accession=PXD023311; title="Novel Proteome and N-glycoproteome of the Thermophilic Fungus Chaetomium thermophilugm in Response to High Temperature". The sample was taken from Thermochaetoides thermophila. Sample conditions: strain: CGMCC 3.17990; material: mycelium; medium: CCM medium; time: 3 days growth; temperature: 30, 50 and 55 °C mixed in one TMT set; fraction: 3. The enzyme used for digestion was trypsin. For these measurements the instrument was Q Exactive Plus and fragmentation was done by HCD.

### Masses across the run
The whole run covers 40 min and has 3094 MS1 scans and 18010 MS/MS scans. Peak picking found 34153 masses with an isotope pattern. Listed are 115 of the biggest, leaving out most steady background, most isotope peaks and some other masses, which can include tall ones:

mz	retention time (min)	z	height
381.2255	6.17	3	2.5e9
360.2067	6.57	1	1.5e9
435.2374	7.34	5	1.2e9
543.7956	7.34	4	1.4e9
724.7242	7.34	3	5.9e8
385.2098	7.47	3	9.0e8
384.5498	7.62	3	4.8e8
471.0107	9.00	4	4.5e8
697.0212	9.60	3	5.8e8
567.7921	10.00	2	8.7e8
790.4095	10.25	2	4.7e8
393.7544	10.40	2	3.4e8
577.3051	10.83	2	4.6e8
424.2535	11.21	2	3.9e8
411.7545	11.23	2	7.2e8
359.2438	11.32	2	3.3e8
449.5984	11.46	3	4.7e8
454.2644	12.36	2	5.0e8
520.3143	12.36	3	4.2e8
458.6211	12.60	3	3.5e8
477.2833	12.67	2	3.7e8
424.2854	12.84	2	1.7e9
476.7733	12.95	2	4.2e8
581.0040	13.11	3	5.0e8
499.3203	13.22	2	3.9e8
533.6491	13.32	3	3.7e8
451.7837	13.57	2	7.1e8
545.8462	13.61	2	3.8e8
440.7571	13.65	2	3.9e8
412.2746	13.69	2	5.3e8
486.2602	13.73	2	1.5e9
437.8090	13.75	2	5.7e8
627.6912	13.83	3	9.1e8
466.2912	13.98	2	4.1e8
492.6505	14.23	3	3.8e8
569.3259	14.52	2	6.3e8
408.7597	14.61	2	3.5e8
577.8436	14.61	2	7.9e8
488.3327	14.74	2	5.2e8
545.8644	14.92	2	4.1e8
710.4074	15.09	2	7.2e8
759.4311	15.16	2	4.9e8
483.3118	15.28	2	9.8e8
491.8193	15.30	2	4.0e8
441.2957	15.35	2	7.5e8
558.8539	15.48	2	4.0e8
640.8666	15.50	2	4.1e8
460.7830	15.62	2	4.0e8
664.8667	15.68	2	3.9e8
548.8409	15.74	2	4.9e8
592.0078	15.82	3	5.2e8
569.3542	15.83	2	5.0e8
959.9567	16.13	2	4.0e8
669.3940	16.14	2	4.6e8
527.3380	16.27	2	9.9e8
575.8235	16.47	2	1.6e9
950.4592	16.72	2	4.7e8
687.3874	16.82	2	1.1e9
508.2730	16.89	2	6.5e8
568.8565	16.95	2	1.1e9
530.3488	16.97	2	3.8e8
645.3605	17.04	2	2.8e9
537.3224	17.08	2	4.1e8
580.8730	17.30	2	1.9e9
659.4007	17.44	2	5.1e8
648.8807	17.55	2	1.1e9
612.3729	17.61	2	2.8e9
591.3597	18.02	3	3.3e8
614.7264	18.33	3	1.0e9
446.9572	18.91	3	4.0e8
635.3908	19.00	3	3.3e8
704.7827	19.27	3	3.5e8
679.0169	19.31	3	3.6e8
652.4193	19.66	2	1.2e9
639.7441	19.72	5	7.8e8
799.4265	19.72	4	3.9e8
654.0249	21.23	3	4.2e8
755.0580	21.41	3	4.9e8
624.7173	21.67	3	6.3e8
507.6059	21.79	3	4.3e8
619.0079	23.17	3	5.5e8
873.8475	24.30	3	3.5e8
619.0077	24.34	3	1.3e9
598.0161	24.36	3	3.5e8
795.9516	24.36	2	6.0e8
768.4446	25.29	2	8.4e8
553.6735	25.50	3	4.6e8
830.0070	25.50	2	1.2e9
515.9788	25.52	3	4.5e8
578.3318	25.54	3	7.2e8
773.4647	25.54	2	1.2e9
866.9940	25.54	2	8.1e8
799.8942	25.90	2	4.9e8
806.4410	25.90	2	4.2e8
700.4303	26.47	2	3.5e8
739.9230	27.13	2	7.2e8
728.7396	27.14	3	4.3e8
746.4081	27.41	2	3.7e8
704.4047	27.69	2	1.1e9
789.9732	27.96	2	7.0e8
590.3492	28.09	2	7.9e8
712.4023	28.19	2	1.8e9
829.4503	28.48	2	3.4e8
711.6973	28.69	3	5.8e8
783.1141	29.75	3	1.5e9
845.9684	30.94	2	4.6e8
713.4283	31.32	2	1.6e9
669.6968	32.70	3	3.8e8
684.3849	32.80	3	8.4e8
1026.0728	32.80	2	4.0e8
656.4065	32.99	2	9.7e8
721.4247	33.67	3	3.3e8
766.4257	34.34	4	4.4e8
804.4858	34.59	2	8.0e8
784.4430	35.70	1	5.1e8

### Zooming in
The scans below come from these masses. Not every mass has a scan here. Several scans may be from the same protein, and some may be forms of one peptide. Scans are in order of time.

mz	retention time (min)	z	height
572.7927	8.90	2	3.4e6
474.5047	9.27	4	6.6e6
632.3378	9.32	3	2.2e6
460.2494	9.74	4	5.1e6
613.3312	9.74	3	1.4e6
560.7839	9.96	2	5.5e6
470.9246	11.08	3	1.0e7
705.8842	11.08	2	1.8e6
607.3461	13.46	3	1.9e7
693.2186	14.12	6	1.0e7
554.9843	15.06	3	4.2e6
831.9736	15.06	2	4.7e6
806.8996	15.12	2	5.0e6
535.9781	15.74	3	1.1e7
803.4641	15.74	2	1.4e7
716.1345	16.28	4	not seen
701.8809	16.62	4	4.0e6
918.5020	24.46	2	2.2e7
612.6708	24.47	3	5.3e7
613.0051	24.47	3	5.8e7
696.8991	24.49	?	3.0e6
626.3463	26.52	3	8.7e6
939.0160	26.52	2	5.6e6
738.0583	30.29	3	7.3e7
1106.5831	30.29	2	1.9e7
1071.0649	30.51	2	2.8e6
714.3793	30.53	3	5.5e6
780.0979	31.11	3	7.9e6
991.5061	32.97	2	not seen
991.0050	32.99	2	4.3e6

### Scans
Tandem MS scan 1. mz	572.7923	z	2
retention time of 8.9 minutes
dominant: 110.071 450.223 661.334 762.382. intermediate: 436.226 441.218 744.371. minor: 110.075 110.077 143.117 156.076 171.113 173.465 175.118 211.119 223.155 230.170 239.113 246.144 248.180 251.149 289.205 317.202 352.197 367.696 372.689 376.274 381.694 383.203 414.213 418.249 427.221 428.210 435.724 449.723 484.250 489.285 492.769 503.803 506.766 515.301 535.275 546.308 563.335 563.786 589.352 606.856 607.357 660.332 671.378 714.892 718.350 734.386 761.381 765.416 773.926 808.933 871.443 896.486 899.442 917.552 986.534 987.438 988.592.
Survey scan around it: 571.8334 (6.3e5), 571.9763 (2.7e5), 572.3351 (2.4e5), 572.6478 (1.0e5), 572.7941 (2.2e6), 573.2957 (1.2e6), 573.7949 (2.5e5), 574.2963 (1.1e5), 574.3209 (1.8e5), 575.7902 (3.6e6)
Fragment assignments: y3+ at 246.144, y4+ at 383.203, y5+ at 484.250, b1+ at 317.202, b2+ at 418.249, b3+ at 489.285, b4+ at 546.308, b5+ at 661.334, b6+ at 762.382, b7+ at 899.442, b7++ at 450.223, b8++ at 506.766, b9++ at 535.275, b6-H2O+ at 744.371, b7-H2O++ at 441.218, a1+ at 289.205, a6+ at 734.386, a7+ at 871.443, p-H2O++ at 563.786, internal-LG-CO at 143.117, internal-LG at 171.113, internal-TH-CO at 211.119, internal-HL-CO at 223.155, internal-TH at 239.113, internal-HL at 251.149, internal-THL at 352.197, imm(H) at 110.071, intact tag at 230.170
Match: (tmt)-STAGDTHLGG
Estimated probability: 99%

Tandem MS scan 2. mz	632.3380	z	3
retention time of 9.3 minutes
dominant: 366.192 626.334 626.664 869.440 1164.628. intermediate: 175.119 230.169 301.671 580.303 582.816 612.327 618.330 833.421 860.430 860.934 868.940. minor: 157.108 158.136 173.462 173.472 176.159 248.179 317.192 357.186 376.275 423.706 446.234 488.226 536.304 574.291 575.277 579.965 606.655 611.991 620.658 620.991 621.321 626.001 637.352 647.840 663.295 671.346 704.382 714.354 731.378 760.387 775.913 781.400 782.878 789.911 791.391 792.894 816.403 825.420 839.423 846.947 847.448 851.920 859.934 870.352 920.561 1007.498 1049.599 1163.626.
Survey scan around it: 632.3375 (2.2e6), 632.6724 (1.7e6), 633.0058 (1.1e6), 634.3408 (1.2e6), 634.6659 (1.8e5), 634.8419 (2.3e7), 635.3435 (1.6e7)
Fragment assignments: y1+ at 175.119, y3+ at 317.192, y4+ at 446.234, y5++ at 301.671, y6+ at 731.378, y6++ at 366.192, y7++ at 423.706, y8++ at 488.226, b3+ at 920.561, b4+ at 1049.599, b5+ at 1164.628, b5++ at 582.816, b8++ at 789.911, b9++ at 825.420, y1-H2O+ at 157.108, y6-NH3+ at 714.354, y6-H2O++ at 357.186, b8-NH3++ at 781.400, p-H2O+++ at 626.334, p-NH3+++ at 626.664, intact tag at 230.169
Match: (tmt)-FK(tmt)E(cam)EDEREAAR
Estimated probability: 70%

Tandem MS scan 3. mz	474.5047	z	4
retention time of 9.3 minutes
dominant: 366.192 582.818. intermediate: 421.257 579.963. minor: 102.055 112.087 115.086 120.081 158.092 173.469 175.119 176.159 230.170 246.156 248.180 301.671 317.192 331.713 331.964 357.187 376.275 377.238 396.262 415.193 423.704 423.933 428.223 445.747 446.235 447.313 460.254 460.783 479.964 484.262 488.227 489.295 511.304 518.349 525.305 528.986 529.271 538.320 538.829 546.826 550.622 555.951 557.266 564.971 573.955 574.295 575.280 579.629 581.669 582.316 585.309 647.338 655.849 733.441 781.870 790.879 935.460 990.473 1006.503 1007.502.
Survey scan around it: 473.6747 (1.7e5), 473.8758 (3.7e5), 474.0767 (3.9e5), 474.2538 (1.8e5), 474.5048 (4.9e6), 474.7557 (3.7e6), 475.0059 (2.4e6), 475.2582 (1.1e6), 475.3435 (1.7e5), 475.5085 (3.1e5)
Fragment assignments: y1+ at 175.119, y2+ at 246.156, y3+ at 317.192, y4+ at 446.235, y5++ at 301.671, y6++ at 366.192, y7++ at 423.704, y8++ at 488.227, b1+ at 377.238, b3++ at 460.783, b4++ at 525.305, b5++ at 582.818, b6++ at 647.338, b9+++ at 550.622, b10+++ at 574.295, y1-NH3+ at 158.092, y4-H2O+ at 428.223, y5-NH3+ at 585.309, y6-H2O++ at 357.187, y7-NH3++ at 415.193, imm(E) at 102.055, imm(R-NH3) at 112.087, imm(F) at 120.081, intact tag at 230.170
Match: (tmt)-FK(tmt)E(cam)EDEREAAR
Estimated probability: 70%

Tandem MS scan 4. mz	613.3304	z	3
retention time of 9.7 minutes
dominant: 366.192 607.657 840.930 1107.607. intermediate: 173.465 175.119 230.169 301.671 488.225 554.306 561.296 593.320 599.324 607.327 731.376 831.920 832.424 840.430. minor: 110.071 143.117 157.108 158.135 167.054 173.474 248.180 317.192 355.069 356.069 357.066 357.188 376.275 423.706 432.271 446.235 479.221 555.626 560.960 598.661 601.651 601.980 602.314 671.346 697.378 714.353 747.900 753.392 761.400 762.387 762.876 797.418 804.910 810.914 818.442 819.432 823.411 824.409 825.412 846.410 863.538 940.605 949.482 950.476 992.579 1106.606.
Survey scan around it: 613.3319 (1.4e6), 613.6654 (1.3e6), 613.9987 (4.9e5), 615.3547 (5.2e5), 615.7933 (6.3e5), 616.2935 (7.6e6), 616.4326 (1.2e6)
Fragment assignments: y1+ at 175.119, y3+ at 317.192, y4+ at 446.235, y5++ at 301.671, y6+ at 731.376, y6++ at 366.192, y7+ at 846.410, y7++ at 423.706, y8++ at 488.225, b3+ at 863.538, b3++ at 432.271, b4+ at 992.579, b5+ at 1107.607, b5++ at 554.306, b8++ at 761.400, y1-H2O+ at 157.108, y6-NH3+ at 714.353, y6-H2O++ at 357.188, y8-H2O++ at 479.221, p-H2O+++ at 607.327, p-NH3+++ at 607.657, intact tag at 230.169
Match: (tmt)-FK(tmt)EEDEREAAR
Estimated probability: 99%

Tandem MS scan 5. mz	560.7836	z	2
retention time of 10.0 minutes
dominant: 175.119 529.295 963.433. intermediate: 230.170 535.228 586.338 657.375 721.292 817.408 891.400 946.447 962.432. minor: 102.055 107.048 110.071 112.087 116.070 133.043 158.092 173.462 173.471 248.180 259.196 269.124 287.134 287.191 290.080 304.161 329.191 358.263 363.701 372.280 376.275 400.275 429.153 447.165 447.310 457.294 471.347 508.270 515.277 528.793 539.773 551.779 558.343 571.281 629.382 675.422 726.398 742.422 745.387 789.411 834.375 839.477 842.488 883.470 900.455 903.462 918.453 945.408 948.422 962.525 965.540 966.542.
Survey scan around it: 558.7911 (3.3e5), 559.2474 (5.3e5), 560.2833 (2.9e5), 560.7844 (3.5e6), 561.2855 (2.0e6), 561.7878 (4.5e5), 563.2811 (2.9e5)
Fragment assignments: y1+ at 175.119, y2+ at 304.161, y4+ at 535.228, y6+ at 721.292, y7+ at 834.375, b1+ at 287.191, b2+ at 400.275, b3+ at 457.294, b4+ at 586.338, b5+ at 657.375, b6+ at 817.408, b7+ at 946.447, y1-NH3+ at 158.092, y2-NH3+ at 287.134, y3-NH3+ at 447.165, a1+ at 259.196, a2+ at 372.280, a4+ at 558.343, a5+ at 629.382, a6+ at 789.411, a7+ at 918.453, p-H2O++ at 551.779, imm(E) at 102.055, imm(R-NH3) at 112.087, imm(C(cam)) at 133.043, intact tag at 230.170
Match: (tmt)-GLGEAC(cam)ER
Estimated probability: 99%

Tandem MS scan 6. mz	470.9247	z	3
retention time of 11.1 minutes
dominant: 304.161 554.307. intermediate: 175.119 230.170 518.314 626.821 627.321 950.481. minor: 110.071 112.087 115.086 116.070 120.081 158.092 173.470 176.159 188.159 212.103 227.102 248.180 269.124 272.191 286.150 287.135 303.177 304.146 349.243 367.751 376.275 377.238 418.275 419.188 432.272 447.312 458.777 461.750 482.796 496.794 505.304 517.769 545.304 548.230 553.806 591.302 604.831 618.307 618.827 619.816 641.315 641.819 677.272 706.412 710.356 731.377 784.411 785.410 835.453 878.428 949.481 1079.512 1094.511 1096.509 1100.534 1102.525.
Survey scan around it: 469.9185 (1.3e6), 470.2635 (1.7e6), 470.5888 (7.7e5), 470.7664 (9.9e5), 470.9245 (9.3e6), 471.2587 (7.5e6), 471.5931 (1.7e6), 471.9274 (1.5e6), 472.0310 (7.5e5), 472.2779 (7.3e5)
Against scan 4, the neutral mass is about 427.22 Da lighter. Recurring here: that scan's b3++, b5++ and y1+. Moved by the same mass: scan 4's y6+ to 304.161 (y2+ here), y7+ to 419.188 (y3+ here).
Fragment assignments: y1+ at 175.119, y2+ at 304.161, y3+ at 419.188, y4+ at 548.230, y5+ at 677.272, y6++ at 517.769, b1+ at 377.238, b2++ at 367.751, b3++ at 432.272, b4++ at 496.794, b5++ at 554.307, b6++ at 618.827, y1-NH3+ at 158.092, y2-H2O+ at 286.150, y2-NH3+ at 287.135, b5-H2O++ at 545.304, a1+ at 349.243, internal-K(tmt)EED at 731.377, imm(R-NH3) at 112.087, imm(F) at 120.081, intact tag at 230.170
Match: (tmt)-FK(tmt)EEDER
Estimated probability: 99%

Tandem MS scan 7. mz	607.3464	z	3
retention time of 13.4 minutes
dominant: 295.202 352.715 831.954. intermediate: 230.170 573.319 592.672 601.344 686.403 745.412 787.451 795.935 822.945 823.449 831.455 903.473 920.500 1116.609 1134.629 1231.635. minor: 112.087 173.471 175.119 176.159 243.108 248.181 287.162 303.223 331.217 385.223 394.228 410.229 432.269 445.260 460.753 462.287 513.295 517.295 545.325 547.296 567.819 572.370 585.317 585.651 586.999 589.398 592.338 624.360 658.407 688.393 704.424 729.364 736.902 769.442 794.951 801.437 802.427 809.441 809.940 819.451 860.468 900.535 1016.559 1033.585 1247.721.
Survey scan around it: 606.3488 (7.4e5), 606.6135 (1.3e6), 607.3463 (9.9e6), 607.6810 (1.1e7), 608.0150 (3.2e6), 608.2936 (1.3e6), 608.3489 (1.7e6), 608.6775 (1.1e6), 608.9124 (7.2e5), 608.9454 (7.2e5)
Fragment assignments: y1+ at 175.119, y3+ at 589.398, y3++ at 295.202, y4+ at 704.424, y4++ at 352.715, y5+ at 819.451, y5++ at 410.229, y6+ at 920.500, y6++ at 460.753, y7+ at 1033.585, y7++ at 517.295, y8+ at 1134.629, y8++ at 567.819, y9+ at 1247.721, y9++ at 624.360, y10++ at 688.393, y11++ at 745.412, b1+ at 331.217, b2+ at 445.260, b3+ at 573.319, b4+ at 686.403, b5+ at 787.451, b6+ at 900.535, b8+ at 1116.609, b9+ at 1231.635, b10++ at 794.951, y3-NH3+ at 572.370, y5-H2O+ at 801.437, y5-NH3+ at 802.427, y6-NH3+ at 903.473, y7-NH3+ at 1016.559, y11-NH3++ at 736.902, b5-H2O+ at 769.442, a1+ at 303.223, a3+ at 545.325, a4+ at 658.407, p-H2O+++ at 601.344, internal-NQ at 243.108, imm(R-NH3) at 112.087, intact tag at 230.170
Match: (tmt)-TNQITITN(deam)DK(tmt)GR
Estimated probability: 99%

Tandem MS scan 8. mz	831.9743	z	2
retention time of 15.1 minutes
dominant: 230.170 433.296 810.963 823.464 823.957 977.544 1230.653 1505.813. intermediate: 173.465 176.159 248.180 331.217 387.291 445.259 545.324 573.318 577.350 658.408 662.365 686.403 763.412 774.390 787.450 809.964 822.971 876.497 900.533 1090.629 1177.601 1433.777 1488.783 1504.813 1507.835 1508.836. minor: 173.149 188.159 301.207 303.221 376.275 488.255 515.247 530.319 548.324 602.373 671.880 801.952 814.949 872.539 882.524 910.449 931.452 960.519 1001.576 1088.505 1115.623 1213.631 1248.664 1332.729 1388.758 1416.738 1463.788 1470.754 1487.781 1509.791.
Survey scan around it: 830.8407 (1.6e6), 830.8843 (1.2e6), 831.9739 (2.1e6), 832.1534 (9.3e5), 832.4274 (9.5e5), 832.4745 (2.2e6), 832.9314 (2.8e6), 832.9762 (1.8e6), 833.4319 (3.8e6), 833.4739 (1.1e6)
Relative to scan 7, this peptide measures about 157.08 Da lighter. Shared peaks include scan 7's b1+, b2+, b3+, b4+, b5+ and b6+. Shifted by that mass: scan 7's y5+ to 662.365 (y3+ here), y6+ to 763.412 (y4+ here), y7+ to 876.497 (y5+ here), y8+ to 977.544 (y6+ here), y9+ to 1090.629 (y7+ here).
Fragment assignments: y1+ at 376.275, y2+ at 548.324, y3+ at 662.365, y4+ at 763.412, y5+ at 876.497, y6+ at 977.544, y7+ at 1090.629, y9+ at 1332.729, b1+ at 331.217, b2+ at 445.259, b3+ at 573.318, b4+ at 686.403, b5+ at 787.450, b6+ at 900.533, b7+ at 1001.576, b8+ at 1115.623, y6-NH3+ at 960.519, b6-H2O+ at 882.524, a1+ at 303.221, a3+ at 545.324, a4+ at 658.408, a6+ at 872.539, p-H2O++ at 822.971, p-NH3++ at 823.464, intact tag at 230.170
Match: (tmt)-TNQITITND(cam)K(tmt)
Estimated probability: 90%

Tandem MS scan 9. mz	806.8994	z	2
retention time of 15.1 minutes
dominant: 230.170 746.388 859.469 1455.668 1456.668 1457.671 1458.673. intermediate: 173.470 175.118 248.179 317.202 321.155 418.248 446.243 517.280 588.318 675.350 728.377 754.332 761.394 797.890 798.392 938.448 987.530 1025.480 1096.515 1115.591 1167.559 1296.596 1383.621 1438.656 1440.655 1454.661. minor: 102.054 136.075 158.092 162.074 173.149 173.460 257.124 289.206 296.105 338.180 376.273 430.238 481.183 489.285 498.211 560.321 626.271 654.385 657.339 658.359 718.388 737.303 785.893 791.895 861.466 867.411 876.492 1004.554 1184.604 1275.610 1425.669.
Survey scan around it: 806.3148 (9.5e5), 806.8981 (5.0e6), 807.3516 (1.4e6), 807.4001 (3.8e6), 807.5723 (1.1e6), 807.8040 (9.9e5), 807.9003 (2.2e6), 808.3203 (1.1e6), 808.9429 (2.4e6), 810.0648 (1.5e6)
Fragment assignments: y1+ at 175.118, y2+ at 338.180, y3+ at 498.211, y4+ at 626.271, y5+ at 754.332, y6+ at 867.411, y7+ at 938.448, y8+ at 1025.480, y9+ at 1096.515, y10+ at 1167.559, y11+ at 1296.596, b1+ at 317.202, b2+ at 446.243, b3+ at 517.280, b4+ at 588.318, b5+ at 675.350, b6+ at 746.388, b7+ at 859.469, b8+ at 987.530, b9+ at 1115.591, b10+ at 1275.610, y1-NH3+ at 158.092, y2-NH3+ at 321.155, y3-NH3+ at 481.183, y5-NH3+ at 737.303, b5-H2O+ at 657.339, b6-H2O+ at 728.377, a1+ at 289.206, a2+ at 418.248, a3+ at 489.285, a4+ at 560.321, a6+ at 718.388, p-H2O++ at 797.890, p-NH3++ at 798.392, internal-QQ at 257.124, imm(E) at 102.054, imm(Y) at 136.075, intact tag at 230.170
Match: (tmt)-SEAASALQQC(cam)YR
Estimated probability: 99%

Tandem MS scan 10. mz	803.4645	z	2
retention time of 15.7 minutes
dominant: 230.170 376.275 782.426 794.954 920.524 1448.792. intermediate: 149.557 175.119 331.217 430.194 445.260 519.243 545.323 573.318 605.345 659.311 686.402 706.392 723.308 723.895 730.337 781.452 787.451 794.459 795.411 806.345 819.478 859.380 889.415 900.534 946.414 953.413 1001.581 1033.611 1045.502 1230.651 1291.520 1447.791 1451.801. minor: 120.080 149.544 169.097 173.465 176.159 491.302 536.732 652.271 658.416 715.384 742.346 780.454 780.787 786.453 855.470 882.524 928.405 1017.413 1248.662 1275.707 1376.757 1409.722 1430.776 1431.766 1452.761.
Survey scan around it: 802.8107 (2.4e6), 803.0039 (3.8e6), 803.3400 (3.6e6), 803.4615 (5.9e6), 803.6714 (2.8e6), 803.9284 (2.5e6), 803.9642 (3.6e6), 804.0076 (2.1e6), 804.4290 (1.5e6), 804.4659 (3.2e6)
Against scan 8, this peptide measures about 57.02 Da lighter. Shared peaks include scan 8's b1+, b2+, b3+, b4+, b5+, b6+, b7+ and y1+. Shifted by that mass: scan 8's y2+ to 491.302, y3+ to 605.345, y4+ to 706.392, y5+ to 819.478, y6+ to 920.524.
Fragment assignments: y1+ at 376.275, y2+ at 491.302, y3+ at 605.345, y4+ at 706.392, y5+ at 819.478, y6+ at 920.524, y7+ at 1033.611, y9+ at 1275.707, b1+ at 331.217, b2+ at 445.260, b3+ at 573.318, b4+ at 686.402, b5+ at 787.451, b6+ at 900.534, b7+ at 1001.581, b9+ at 1230.651, b6-H2O+ at 882.524, a3+ at 545.323, p-H2O++ at 794.459, p-NH3++ at 794.954, intact tag at 230.170
Match: (tmt)-TNQITITNDK(tmt)
Estimated probability: 99%
Probable second peptide in the scan: (tmt)-EC(cam)PNESC(cam)GAGVFM(ox)ASM(ox)QDR/3 at m/z 803.00, with y1+ at 175.119, b2+ at 519.243, y5+ at 652.271, y6+ at 723.308, b4+ at 730.337, b5+ at 859.380, b6+ at 946.414, y8+ at 1017.413, b10+ at 1291.520

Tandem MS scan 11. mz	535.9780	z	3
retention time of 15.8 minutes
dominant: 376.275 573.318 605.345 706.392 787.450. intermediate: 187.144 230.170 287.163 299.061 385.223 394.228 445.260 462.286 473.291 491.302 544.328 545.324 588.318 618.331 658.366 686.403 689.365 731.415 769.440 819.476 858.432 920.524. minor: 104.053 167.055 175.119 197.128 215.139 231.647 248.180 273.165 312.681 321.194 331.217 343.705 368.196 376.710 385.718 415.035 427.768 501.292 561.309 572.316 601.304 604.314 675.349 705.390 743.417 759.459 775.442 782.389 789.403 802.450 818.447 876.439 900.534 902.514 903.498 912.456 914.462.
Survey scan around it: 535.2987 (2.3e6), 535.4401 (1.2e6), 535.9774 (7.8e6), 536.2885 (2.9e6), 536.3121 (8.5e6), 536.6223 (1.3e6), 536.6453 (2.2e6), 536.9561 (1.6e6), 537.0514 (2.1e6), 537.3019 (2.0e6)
Same neutral mass as scan 10, in a different charge state and at about the same time. The peaks in common include that scan's b5+, b6+, y1+, y2+, y3+, y4+, y5+ and y6+.
Fragment assignments: y1+ at 376.275, y2+ at 491.302, y3+ at 605.345, y4+ at 706.392, y5+ at 819.476, y6+ at 920.524, b1+ at 331.217, b2+ at 445.260, b3+ at 573.318, b4+ at 686.403, b5+ at 787.450, b6+ at 900.534, y2-H2O+ at 473.291, y3-NH3+ at 588.318, y4-NH3+ at 689.365, y5-NH3+ at 802.450, y6-H2O+ at 902.514, y6-NH3+ at 903.498, b5-H2O+ at 769.440, a3+ at 545.324, a5+ at 759.459, internal-IT-CO at 187.144, internal-IT-H2O at 197.128, internal-IT at 215.139, intact tag at 230.170
Match: (tmt)-TNQITITNDK(tmt)
Estimated probability: 99%

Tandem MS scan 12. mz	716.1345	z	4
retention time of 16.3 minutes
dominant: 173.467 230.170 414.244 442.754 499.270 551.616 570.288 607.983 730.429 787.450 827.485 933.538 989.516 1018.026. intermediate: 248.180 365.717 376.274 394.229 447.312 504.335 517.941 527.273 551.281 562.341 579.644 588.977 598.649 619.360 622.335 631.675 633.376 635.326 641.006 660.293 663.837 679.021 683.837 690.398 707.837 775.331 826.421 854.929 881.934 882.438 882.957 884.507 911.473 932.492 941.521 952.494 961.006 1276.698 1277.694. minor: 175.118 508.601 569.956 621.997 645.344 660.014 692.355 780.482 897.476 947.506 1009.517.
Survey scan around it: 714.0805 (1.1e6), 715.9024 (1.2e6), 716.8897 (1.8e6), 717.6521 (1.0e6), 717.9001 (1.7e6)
Fragment assignments: y1+ at 376.274, y2+ at 447.312, y3+ at 562.341, y4+ at 633.376, y5+ at 730.429, y5++ at 365.717, y6+ at 827.485, y6++ at 414.244, y7+ at 941.521, b5+ at 775.331, b7++ at 635.326, b8++ at 663.837, b11++ at 854.929, b11+++ at 570.288, b12++ at 911.473, b12+++ at 607.983, b13++ at 961.006, b13+++ at 641.006, b14++ at 1018.026, b14+++ at 679.021, b13-NH3++ at 952.494, b14-NH3++ at 1009.517, intact tag at 230.170
Match: (tmt)-EGEDDHK(tmt)GPVE(cam)LVNPPADAK(tmt)
Estimated probability: 35%
Other candidates: (tmt)-EGEDDH(cam)K(tmt)GPVELVNPPADAK(tmt) (prob. 35%)
The fragments leave the site open.

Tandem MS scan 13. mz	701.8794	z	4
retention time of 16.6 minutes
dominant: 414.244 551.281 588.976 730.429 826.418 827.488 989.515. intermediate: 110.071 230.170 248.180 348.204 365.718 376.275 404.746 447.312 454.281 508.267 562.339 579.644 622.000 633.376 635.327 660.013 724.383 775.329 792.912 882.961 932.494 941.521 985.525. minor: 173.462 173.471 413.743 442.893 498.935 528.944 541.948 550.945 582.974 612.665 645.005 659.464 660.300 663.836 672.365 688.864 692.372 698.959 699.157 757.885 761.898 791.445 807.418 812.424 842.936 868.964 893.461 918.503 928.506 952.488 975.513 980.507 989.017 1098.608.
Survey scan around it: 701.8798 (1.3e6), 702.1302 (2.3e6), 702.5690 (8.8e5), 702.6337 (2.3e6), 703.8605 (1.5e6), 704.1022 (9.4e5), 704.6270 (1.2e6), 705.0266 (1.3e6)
Fragment assignments: y1+ at 376.275, y2+ at 447.312, y3+ at 562.339, y4+ at 633.376, y5+ at 730.429, y5++ at 365.718, y6+ at 827.488, y6++ at 414.244, y7+ at 941.521, b4+ at 660.300, b5+ at 775.329, b7++ at 635.327, b8++ at 663.836, b8+++ at 442.893, b10++ at 761.898, b10+++ at 508.267, b11++ at 826.418, b11+++ at 551.281, b12++ at 882.961, b12+++ at 588.976, b13++ at 932.494, b13+++ at 622.000, b14++ at 989.515, b14+++ at 660.013, b14-H2O++ at 980.507, imm(H) at 110.071, intact tag at 230.170
Match: (tmt)-EGEDDHK(tmt)GPVELVNPPADAK(tmt)
Estimated probability: 99%

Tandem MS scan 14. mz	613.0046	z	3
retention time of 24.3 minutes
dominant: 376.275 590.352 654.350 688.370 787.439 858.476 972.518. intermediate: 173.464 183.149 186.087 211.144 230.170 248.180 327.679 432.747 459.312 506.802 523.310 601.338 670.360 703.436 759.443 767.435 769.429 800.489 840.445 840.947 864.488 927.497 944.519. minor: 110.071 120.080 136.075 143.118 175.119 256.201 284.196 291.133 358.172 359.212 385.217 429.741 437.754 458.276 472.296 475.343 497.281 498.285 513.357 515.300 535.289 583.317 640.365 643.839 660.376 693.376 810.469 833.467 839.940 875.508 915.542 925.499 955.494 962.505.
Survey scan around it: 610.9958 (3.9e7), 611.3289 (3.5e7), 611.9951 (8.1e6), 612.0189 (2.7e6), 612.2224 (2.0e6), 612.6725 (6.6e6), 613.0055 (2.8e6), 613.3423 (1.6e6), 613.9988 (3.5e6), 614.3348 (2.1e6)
Fragment assignments: y1+ at 376.275, y2+ at 523.310, y3+ at 654.350, y3++ at 327.679, y4+ at 767.435, y5+ at 864.488, y5++ at 432.747, b1+ at 359.212, b2+ at 472.296, b3+ at 601.338, b4+ at 688.370, b5+ at 787.439, b6+ at 858.476, b7+ at 972.518, y2-CH4SO+ at 459.312, y3-CH4SO+ at 590.352, y4-CH4SO+ at 703.436, y5-CH4SO+ at 800.489, b4-H2O+ at 670.360, b5-H2O+ at 769.429, b7-NH3+ at 955.494, a4+ at 660.376, a5+ at 759.443, a7+ at 944.519, internal-PI-CO at 183.149, internal-AN at 186.087, internal-PI at 211.144, intact tag at 230.170
Match: (tmt)-ELESVANPIMM(ox)K(tmt) with an M+1 precursor
Estimated probability: 99%

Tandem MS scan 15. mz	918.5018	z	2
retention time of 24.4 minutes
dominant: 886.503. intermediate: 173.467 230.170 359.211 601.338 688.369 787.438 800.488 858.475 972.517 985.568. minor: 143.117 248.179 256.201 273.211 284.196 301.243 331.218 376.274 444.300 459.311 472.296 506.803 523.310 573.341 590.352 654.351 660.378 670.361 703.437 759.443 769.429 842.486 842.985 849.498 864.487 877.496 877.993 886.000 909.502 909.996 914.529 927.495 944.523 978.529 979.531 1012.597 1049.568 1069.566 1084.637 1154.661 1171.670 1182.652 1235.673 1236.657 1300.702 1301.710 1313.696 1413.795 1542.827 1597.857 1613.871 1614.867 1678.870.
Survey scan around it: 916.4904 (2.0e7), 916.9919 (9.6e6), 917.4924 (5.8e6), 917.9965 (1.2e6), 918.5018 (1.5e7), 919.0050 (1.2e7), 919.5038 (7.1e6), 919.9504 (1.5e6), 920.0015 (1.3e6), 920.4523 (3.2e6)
Fragment assignments: y1+ at 376.274, y2+ at 523.310, y3+ at 654.351, y5+ at 864.487, y6+ at 978.529, y7+ at 1049.568, y9+ at 1235.673, b1+ at 359.211, b2+ at 472.296, b3+ at 601.338, b4+ at 688.369, b5+ at 787.438, b6+ at 858.475, b7+ at 972.517, b8+ at 1069.566, b9+ at 1182.652, b10+ at 1313.696, y2-CH4SO+ at 459.311, y3-CH4SO+ at 590.352, y4-CH4SO+ at 703.437, y5-CH4SO+ at 800.488, y6-CH4SO+ at 914.529, y7-CH4SO+ at 985.568, y8-CH4SO+ at 1084.637, y9-CH4SO+ at 1171.670, y10-CH4SO+ at 1300.702, y11-CH4SO+ at 1413.795, b4-H2O+ at 670.361, b5-H2O+ at 769.429, a1+ at 331.218, a2+ at 444.300, a3+ at 573.341, a4+ at 660.378, a5+ at 759.443, a7+ at 944.523, a9+ at 1154.661, p-CH4SO++ at 886.503, p-H2O++ at 909.502, p-NH3++ at 909.996, intact tag at 230.170, y6+ isotope at 979.531, y10-CH4SO+ isotope at 1301.710
Match: (tmt)-ELESVANPIMM(ox)K(tmt)
Estimated probability: 99%

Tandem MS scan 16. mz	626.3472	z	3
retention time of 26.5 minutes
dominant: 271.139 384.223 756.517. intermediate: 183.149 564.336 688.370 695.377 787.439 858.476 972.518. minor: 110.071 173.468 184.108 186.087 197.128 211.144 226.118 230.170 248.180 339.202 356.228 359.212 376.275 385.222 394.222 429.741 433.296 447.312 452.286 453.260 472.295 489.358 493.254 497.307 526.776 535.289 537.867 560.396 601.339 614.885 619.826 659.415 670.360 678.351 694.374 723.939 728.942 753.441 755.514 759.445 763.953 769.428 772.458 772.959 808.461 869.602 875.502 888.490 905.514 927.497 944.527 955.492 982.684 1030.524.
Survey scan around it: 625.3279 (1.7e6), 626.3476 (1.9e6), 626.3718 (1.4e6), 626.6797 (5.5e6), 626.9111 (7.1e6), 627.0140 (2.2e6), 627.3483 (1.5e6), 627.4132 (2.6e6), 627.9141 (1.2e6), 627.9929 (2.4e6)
Relative to scan 15, this peptide measures about 41.03 Da heavier. Shared peaks include scan 15's b1+, b2+, b3+, b4+, b5+, b6+, b7+ and y1+. Shifted by that mass: that scan's y2+ to 564.336, y3+ to 695.377, y5+ to 905.514.
Fragment assignments: y1+ at 376.275, y2+ at 564.336, y3+ at 695.377, y4+ at 808.461, y5+ at 905.514, y5++ at 453.260, b1+ at 359.212, b2+ at 472.295, b3+ at 601.339, b4+ at 688.370, b5+ at 787.439, b6+ at 858.476, b7+ at 972.518, y3-NH3+ at 678.351, y5-NH3+ at 888.490, b4-H2O+ at 670.360, b5-H2O+ at 769.428, b7-NH3+ at 955.492, a5+ at 759.445, a7+ at 944.527, intact tag at 230.170
Match: (tmt)-ELESVANPIMM(cam)K(tmt)
Estimated probability: 75%

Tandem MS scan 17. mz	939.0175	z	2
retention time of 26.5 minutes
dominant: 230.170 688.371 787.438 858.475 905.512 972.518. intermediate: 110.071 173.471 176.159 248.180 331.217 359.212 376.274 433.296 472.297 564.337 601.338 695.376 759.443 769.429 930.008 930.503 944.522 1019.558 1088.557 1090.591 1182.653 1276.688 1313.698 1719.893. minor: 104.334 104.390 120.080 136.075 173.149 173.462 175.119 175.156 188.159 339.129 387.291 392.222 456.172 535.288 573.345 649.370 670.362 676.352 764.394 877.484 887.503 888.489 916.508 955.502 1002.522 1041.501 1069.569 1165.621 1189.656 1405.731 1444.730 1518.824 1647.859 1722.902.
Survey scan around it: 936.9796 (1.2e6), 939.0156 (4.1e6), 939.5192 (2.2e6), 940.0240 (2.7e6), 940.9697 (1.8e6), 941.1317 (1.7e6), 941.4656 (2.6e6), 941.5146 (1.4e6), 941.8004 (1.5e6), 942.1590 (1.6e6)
Compared with scan 15, the neutral mass is about 41.03 Da heavier. Shared peaks include that scan's b4+, b5+, b6+, b7+, b8+, b9+, b10+ and y1+. Shifted by that mass: that scan's y2+ to 564.337, y3+ to 695.376, y5+ to 905.512, y6+ to 1019.558, y7+ to 1090.591.
Fragment assignments: y1+ at 376.274, y2+ at 564.337, y3+ at 695.376, y5+ at 905.512, y6+ at 1019.558, y7+ at 1090.591, y8+ at 1189.656, y9+ at 1276.688, y10+ at 1405.731, y11+ at 1518.824, b1+ at 359.212, b2+ at 472.297, b3+ at 601.338, b4+ at 688.371, b5+ at 787.438, b6+ at 858.475, b7+ at 972.518, b8+ at 1069.569, b9+ at 1182.653, b10+ at 1313.698, y5-NH3+ at 888.489, y6-NH3+ at 1002.522, b4-H2O+ at 670.362, b5-H2O+ at 769.429, b9-NH3+ at 1165.621, a1+ at 331.217, a3+ at 573.345, a5+ at 759.443, a7+ at 944.522, p-H2O++ at 930.008, p-NH3++ at 930.503, intact tag at 230.170
Match: (tmt)-ELESVANPIMM(cam)K(tmt)
Estimated probability: 90%

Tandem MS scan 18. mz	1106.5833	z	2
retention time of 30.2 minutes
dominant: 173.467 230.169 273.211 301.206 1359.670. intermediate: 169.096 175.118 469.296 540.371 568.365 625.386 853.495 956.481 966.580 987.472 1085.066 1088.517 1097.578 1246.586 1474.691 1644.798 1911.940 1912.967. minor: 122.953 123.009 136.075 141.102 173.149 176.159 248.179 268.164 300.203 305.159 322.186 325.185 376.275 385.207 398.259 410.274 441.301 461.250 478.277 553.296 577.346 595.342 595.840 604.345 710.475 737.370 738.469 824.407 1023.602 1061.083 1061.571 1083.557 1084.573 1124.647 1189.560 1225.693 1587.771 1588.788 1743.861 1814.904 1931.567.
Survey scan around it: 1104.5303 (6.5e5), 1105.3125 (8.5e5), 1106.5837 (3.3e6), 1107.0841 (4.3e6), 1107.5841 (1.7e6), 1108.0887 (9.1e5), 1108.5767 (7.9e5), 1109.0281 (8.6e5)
Fragment assignments: y1+ at 175.118, y2+ at 322.186, y4+ at 478.277, y5+ at 577.346, y6+ at 737.370, y7+ at 824.407, y8+ at 987.472, y9+ at 1088.517, y10+ at 1189.560, y11+ at 1246.586, y12+ at 1359.670, y13+ at 1474.691, y14+ at 1587.771, y15+ at 1644.798, y16+ at 1743.861, y17+ at 1814.904, y18++ at 956.481, b1+ at 301.206, b2+ at 398.259, b3+ at 469.296, b4+ at 568.365, b5+ at 625.386, b6+ at 738.469, b7+ at 853.495, b8+ at 966.580, b9+ at 1023.602, b10+ at 1124.647, b11+ at 1225.693, y2-NH3+ at 305.159, y4-NH3+ at 461.250, a1+ at 273.211, a3+ at 441.301, a4+ at 540.371, a6+ at 710.475, p-H2O++ at 1097.578, internal-PA-CO at 141.102, internal-PA at 169.096, internal-PAV at 268.164, internal-PAVG at 325.185, internal-VGID at 385.207, internal-PAVGID at 553.296, imm(Y) at 136.075, intact tag at 230.169, y14+ isotope at 1588.788
Match: (tmt)-APAVGIDLGTTYSC(cam)VGVFR
Estimated probability: 99%

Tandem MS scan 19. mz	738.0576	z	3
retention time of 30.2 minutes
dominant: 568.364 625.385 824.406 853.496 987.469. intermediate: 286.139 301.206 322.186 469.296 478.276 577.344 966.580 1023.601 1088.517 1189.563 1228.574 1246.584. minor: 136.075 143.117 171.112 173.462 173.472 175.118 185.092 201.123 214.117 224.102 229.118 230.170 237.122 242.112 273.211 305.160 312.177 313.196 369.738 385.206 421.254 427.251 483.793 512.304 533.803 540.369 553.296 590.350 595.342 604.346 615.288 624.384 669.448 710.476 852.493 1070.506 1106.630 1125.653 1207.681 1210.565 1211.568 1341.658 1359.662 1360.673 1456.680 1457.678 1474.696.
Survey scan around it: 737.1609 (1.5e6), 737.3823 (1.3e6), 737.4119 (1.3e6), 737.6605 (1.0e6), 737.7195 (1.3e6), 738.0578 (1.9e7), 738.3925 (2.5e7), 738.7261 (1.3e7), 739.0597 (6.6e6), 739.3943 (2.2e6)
The same neutral mass as scan 18, at another charge and at about the same time. The peaks in common include scan 18's y5+, y7+, y8+, y9+, y10+, y11+, y12+ and y13+.
Fragment assignments: y1+ at 175.118, y2+ at 322.186, y3+ at 421.254, y4+ at 478.276, y5+ at 577.344, y7+ at 824.406, y8+ at 987.469, y9+ at 1088.517, y10+ at 1189.563, y11+ at 1246.584, y12+ at 1359.662, y13+ at 1474.696, b1+ at 301.206, b3+ at 469.296, b4+ at 568.364, b5+ at 625.385, b7+ at 853.496, b8+ at 966.580, b9+ at 1023.601, y2-NH3+ at 305.160, y9-H2O+ at 1070.506, y11-H2O+ at 1228.574, y11-NH3++ at 615.288, y12-H2O+ at 1341.658, y13-H2O+ at 1456.680, y13-NH3+ at 1457.678, b10-H2O+ at 1106.630, b11-H2O+ at 1207.681, a1+ at 273.211, a4+ at 540.369, internal-AV-CO at 143.117, internal-AV at 171.112, internal-ID-CO at 201.123, internal-ID at 229.118, internal-GID at 286.139, internal-VGID at 385.206, internal-PAVGID at 553.296, imm(Y) at 136.075, intact tag at 230.170, y12+ isotope at 1360.673
Match: (tmt)-APAVGIDLGTTYSC(cam)VGVFR
Estimated probability: 99%

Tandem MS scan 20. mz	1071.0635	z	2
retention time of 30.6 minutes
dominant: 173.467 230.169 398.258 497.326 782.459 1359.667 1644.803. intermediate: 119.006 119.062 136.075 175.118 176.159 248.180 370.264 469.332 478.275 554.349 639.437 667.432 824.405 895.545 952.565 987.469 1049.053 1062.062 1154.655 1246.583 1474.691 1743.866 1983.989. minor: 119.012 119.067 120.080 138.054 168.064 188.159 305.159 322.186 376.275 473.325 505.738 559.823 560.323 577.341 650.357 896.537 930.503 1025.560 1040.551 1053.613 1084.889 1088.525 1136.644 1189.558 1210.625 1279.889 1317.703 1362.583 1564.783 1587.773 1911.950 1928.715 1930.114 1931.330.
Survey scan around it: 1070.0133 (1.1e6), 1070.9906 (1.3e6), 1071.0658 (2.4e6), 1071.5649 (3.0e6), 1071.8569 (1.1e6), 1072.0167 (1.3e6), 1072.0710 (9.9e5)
Compared with scan 19, the neutral mass is about 71.04 Da lighter. Shared peaks include scan 19's y5+, y7+, y8+, y9+, y10+, y11+, y12+ and y13+. Moved by the same mass: that scan's b3+ to 398.258 (b2+ here), b4+ to 497.326 (b3+ here), b5+ to 554.349 (b4+ here), b7+ to 782.459 (b6+ here), b8+ to 895.545 (b7+ here).
Fragment assignments: y1+ at 175.118, y2+ at 322.186, y4+ at 478.275, y5+ at 577.341, y7+ at 824.405, y8+ at 987.469, y9+ at 1088.525, y10+ at 1189.558, y11+ at 1246.583, y12+ at 1359.667, y13+ at 1474.691, y14+ at 1587.773, y15+ at 1644.803, y16+ at 1743.866, b2+ at 398.258, b3+ at 497.326, b4+ at 554.349, b5+ at 667.432, b6+ at 782.459, b7+ at 895.545, b8+ at 952.565, b9+ at 1053.613, b10+ at 1154.655, b11+ at 1317.703, b13+ at 1564.783, y2-NH3+ at 305.159, y5-NH3+ at 560.323, b10-H2O+ at 1136.644, a2+ at 370.264, a3+ at 469.332, a5+ at 639.437, p-H2O++ at 1062.062, imm(F) at 120.080, imm(Y) at 136.075, intact tag at 230.169
Match: (tmt)-PAVGIDLGTTYSC(cam)VGVFR
Estimated probability: 99%

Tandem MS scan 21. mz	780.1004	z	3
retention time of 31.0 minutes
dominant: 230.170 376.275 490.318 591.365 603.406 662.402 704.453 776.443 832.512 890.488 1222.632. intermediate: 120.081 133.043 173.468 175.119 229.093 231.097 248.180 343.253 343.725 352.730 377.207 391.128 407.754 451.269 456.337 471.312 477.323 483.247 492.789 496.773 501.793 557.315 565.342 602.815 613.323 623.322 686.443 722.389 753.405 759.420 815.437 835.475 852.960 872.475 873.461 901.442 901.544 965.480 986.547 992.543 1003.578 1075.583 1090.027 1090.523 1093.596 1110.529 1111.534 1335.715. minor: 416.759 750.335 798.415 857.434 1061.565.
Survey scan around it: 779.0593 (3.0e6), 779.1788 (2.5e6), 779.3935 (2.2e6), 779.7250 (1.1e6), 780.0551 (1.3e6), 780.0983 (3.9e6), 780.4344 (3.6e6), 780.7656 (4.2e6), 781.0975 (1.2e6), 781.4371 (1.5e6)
Fragment assignments: y1+ at 376.275, y2+ at 490.318, y3+ at 591.365, y4+ at 662.402, y5+ at 776.443, y6+ at 890.488, y7+ at 1003.578, b1+ at 343.253, b2+ at 456.337, b3+ at 603.406, b4+ at 704.453, b5+ at 832.512, b6+ at 992.543, b7+ at 1093.596, b8+ at 1222.632, b9+ at 1335.715, y5-NH3+ at 759.420, y6-H2O+ at 872.475, y6-NH3+ at 873.461, y7-NH3+ at 986.547, b4-H2O+ at 686.443, b7-H2O+ at 1075.583, internal-NN at 229.093, internal-TE at 231.097, internal-C(cam)TE at 391.128, imm(F) at 120.081, imm(C(cam)) at 133.043, intact tag at 230.170
Match: (tmt)-LLFTQC(cam)TELINNATNK(tmt)
Estimated probability: 99%

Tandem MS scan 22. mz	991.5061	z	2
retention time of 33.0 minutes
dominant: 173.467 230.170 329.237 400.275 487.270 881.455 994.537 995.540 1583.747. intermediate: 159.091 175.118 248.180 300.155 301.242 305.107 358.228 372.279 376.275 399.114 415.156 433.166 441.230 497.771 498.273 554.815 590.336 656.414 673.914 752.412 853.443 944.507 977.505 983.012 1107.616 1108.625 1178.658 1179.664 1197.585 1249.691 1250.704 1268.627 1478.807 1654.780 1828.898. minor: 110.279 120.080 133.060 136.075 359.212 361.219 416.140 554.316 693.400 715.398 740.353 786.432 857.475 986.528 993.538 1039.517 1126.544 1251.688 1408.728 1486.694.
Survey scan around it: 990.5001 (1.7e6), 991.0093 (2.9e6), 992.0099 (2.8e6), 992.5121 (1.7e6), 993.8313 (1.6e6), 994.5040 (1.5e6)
Fragment assignments: y1+ at 133.060, y3+ at 305.107, y4+ at 433.166, b1+ at 358.228, b2+ at 487.270, b5+ at 752.412, b6+ at 881.455, b7+ at 994.537, b8+ at 1107.616, b9+ at 1178.658, b10+ at 1249.691, y4-H2O+ at 415.156, y4-NH3+ at 416.140, b7-NH3+ at 977.505, internal-ALD at 300.155, intact tag at 230.170, b7+ isotope at 995.540, b8+ isotope at 1108.625, b9+ isotope at 1179.664, b10+ isotope at 1250.704
Match: (tmt)-QEPPAELLAALDAQN(deam)GN with an M+1 precursor
Estimated probability: 80%
Other candidates: (tmt)-QEPPAELLAALDAQNGN(deam) with an M+1 precursor (prob. 10%)

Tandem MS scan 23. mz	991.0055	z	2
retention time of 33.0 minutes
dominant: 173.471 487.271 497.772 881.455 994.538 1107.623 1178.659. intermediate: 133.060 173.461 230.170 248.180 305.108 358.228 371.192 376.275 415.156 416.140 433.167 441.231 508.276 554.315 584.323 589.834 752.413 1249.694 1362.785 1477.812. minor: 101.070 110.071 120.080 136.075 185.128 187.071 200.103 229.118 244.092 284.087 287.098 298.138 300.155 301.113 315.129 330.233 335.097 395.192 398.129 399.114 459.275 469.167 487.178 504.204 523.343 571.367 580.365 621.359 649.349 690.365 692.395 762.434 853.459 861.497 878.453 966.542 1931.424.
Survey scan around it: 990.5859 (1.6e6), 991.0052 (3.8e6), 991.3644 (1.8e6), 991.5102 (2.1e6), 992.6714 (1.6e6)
Fragment assignments: y1+ at 133.060, y3+ at 305.108, y4+ at 433.167, y5+ at 504.204, b1+ at 358.228, b2+ at 487.271, b3+ at 584.323, b5+ at 752.413, b6+ at 881.455, b7+ at 994.538, b8+ at 1107.623, b9+ at 1178.659, b10+ at 1249.694, b11+ at 1362.785, b12+ at 1477.812, y3-H2O+ at 287.098, y4-H2O+ at 415.156, y4-NH3+ at 416.140, y5-NH3+ at 487.178, a1+ at 330.233, a2+ at 459.275, a6+ at 853.459, a7+ at 966.542, internal-LA at 185.128, internal-DA at 187.071, internal-AQ at 200.103, internal-LD at 229.118, internal-QN(deam) at 244.092, internal-PAE at 298.138, internal-ALD at 300.155, internal-QN(deam)G at 301.113, internal-DAQ at 315.129, internal-AALD at 371.192, internal-EPPA at 395.192, internal-PPAEL at 508.276, internal-PPAELL at 621.359, imm(Q) at 101.070, intact tag at 230.170
Match: (tmt)-QEPPAELLAALDAQN(deam)GN
Estimated probability: 80%
Other candidates: (tmt)-QEPPAELLAALDAQNGN(deam) (prob. 10%)
The fragments leave the site open.

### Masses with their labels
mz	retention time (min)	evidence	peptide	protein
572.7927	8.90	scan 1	(tmt)-STAGDTHLGG	Heat shock protein 70-like protein (G0RYP6)
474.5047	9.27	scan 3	(tmt)-FK(tmt)E(cam)EDEREAAR (uncertain)	Heat shock protein 70-like protein (G0RYP6), if the peptide is right
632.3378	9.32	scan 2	(tmt)-FK(tmt)E(cam)EDEREAAR (uncertain)	Heat shock protein 70-like protein (G0RYP6), if the peptide is right
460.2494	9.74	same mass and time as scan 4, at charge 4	(tmt)-FK(tmt)EEDEREAAR	Heat shock protein 70-like protein (G0RYP6)
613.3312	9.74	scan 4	(tmt)-FK(tmt)EEDEREAAR	Heat shock protein 70-like protein (G0RYP6)
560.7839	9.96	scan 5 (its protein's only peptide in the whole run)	(tmt)-GLGEAC(cam)ER	III C-methyltransferase-like protein (G0RZ00) (rests on one peptide)
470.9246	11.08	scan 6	(tmt)-FK(tmt)EEDER	Heat shock protein 70-like protein (G0RYP6)
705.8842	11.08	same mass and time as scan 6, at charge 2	(tmt)-FK(tmt)EEDER	Heat shock protein 70-like protein (G0RYP6)
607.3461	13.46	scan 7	(tmt)-TNQITITN(deam)DK(tmt)GR	Heat shock protein 70-like protein (G0RYP6)
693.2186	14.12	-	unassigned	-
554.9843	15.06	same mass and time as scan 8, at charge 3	(tmt)-TNQITITND(cam)K(tmt)	Heat shock protein 70-like protein (G0RYP6)
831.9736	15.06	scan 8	(tmt)-TNQITITND(cam)K(tmt)	Heat shock protein 70-like protein (G0RYP6)
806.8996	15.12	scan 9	(tmt)-SEAASALQQC(cam)YR	Putative phenylalanine protein (G0S396)
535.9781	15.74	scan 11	(tmt)-TNQITITNDK(tmt)	Heat shock protein 70-like protein (G0RYP6)
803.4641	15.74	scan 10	(tmt)-TNQITITNDK(tmt)	Heat shock protein 70-like protein (G0RYP6)
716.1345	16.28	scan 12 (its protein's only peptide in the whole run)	(tmt)-EGEDDHK(tmt)GPVE(cam)LVNPPADAK(tmt) (only a guess)	Putative tRNA-binding protein (G0S6Y9), if the peptide is right (rests on one peptide)
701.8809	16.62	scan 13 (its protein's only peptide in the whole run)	(tmt)-EGEDDHK(tmt)GPVELVNPPADAK(tmt)	Putative tRNA-binding protein (G0S6Y9) (rests on one peptide)
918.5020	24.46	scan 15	(tmt)-ELESVANPIMM(ox)K(tmt)	Heat shock protein 70-like protein (G0RYP6)
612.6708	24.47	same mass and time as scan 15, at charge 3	(tmt)-ELESVANPIMM(ox)K(tmt)	Heat shock protein 70-like protein (G0RYP6)
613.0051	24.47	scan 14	(tmt)-ELESVANPIMM(ox)K(tmt) with an M+1 precursor	Heat shock protein 70-like protein (G0RYP6)
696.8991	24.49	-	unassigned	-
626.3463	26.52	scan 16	(tmt)-ELESVANPIMM(cam)K(tmt) (uncertain)	Heat shock protein 70-like protein (G0RYP6), if the peptide is right
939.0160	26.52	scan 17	(tmt)-ELESVANPIMM(cam)K(tmt)	Heat shock protein 70-like protein (G0RYP6)
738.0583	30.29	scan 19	(tmt)-APAVGIDLGTTYSC(cam)VGVFR	Heat shock protein 70-like protein (G0RYP6)
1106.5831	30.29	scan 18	(tmt)-APAVGIDLGTTYSC(cam)VGVFR	Heat shock protein 70-like protein (G0RYP6)
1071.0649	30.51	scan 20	(tmt)-PAVGIDLGTTYSC(cam)VGVFR	Heat shock protein 70-like protein (G0RYP6)
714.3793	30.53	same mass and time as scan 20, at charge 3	(tmt)-PAVGIDLGTTYSC(cam)VGVFR	Heat shock protein 70-like protein (G0RYP6)
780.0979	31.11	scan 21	(tmt)-LLFTQC(cam)TELINNATNK(tmt)	Putative phenylalanine protein (G0S396)
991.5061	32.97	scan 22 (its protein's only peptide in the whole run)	(tmt)-QEPPAELLAALDAQN(deam)GN with an M+1 precursor (uncertain)	UDP-glucose 4-epimerase (G0S804) (rests on one peptide)
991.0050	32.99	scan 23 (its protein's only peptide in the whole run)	(tmt)-QEPPAELLAALDAQN(deam)GN (site uncertain)	UDP-glucose 4-epimerase (G0S804) (rests on one peptide)

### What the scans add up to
- Scans 1, 4, 6, 7, 8, 10, 11, 14, 15, 17, 18, 19 and 20: 8 peptides of Heat shock protein 70-like protein (CTHT_0007430, G0RYP6, Chaetomium thermophilum). These scans cover residues 2-20, 219-228, 497-508, 524-534 and 597-608 of its 649 residues. Scans 2, 3 and 16 may belong here too.
- Scans 9 and 21: 2 peptides of Putative phenylalanine protein (CTHT_0020200, G0S396, Chaetomium thermophilum). These scans cover residues 418-433 and 606-617 of its 719 residues.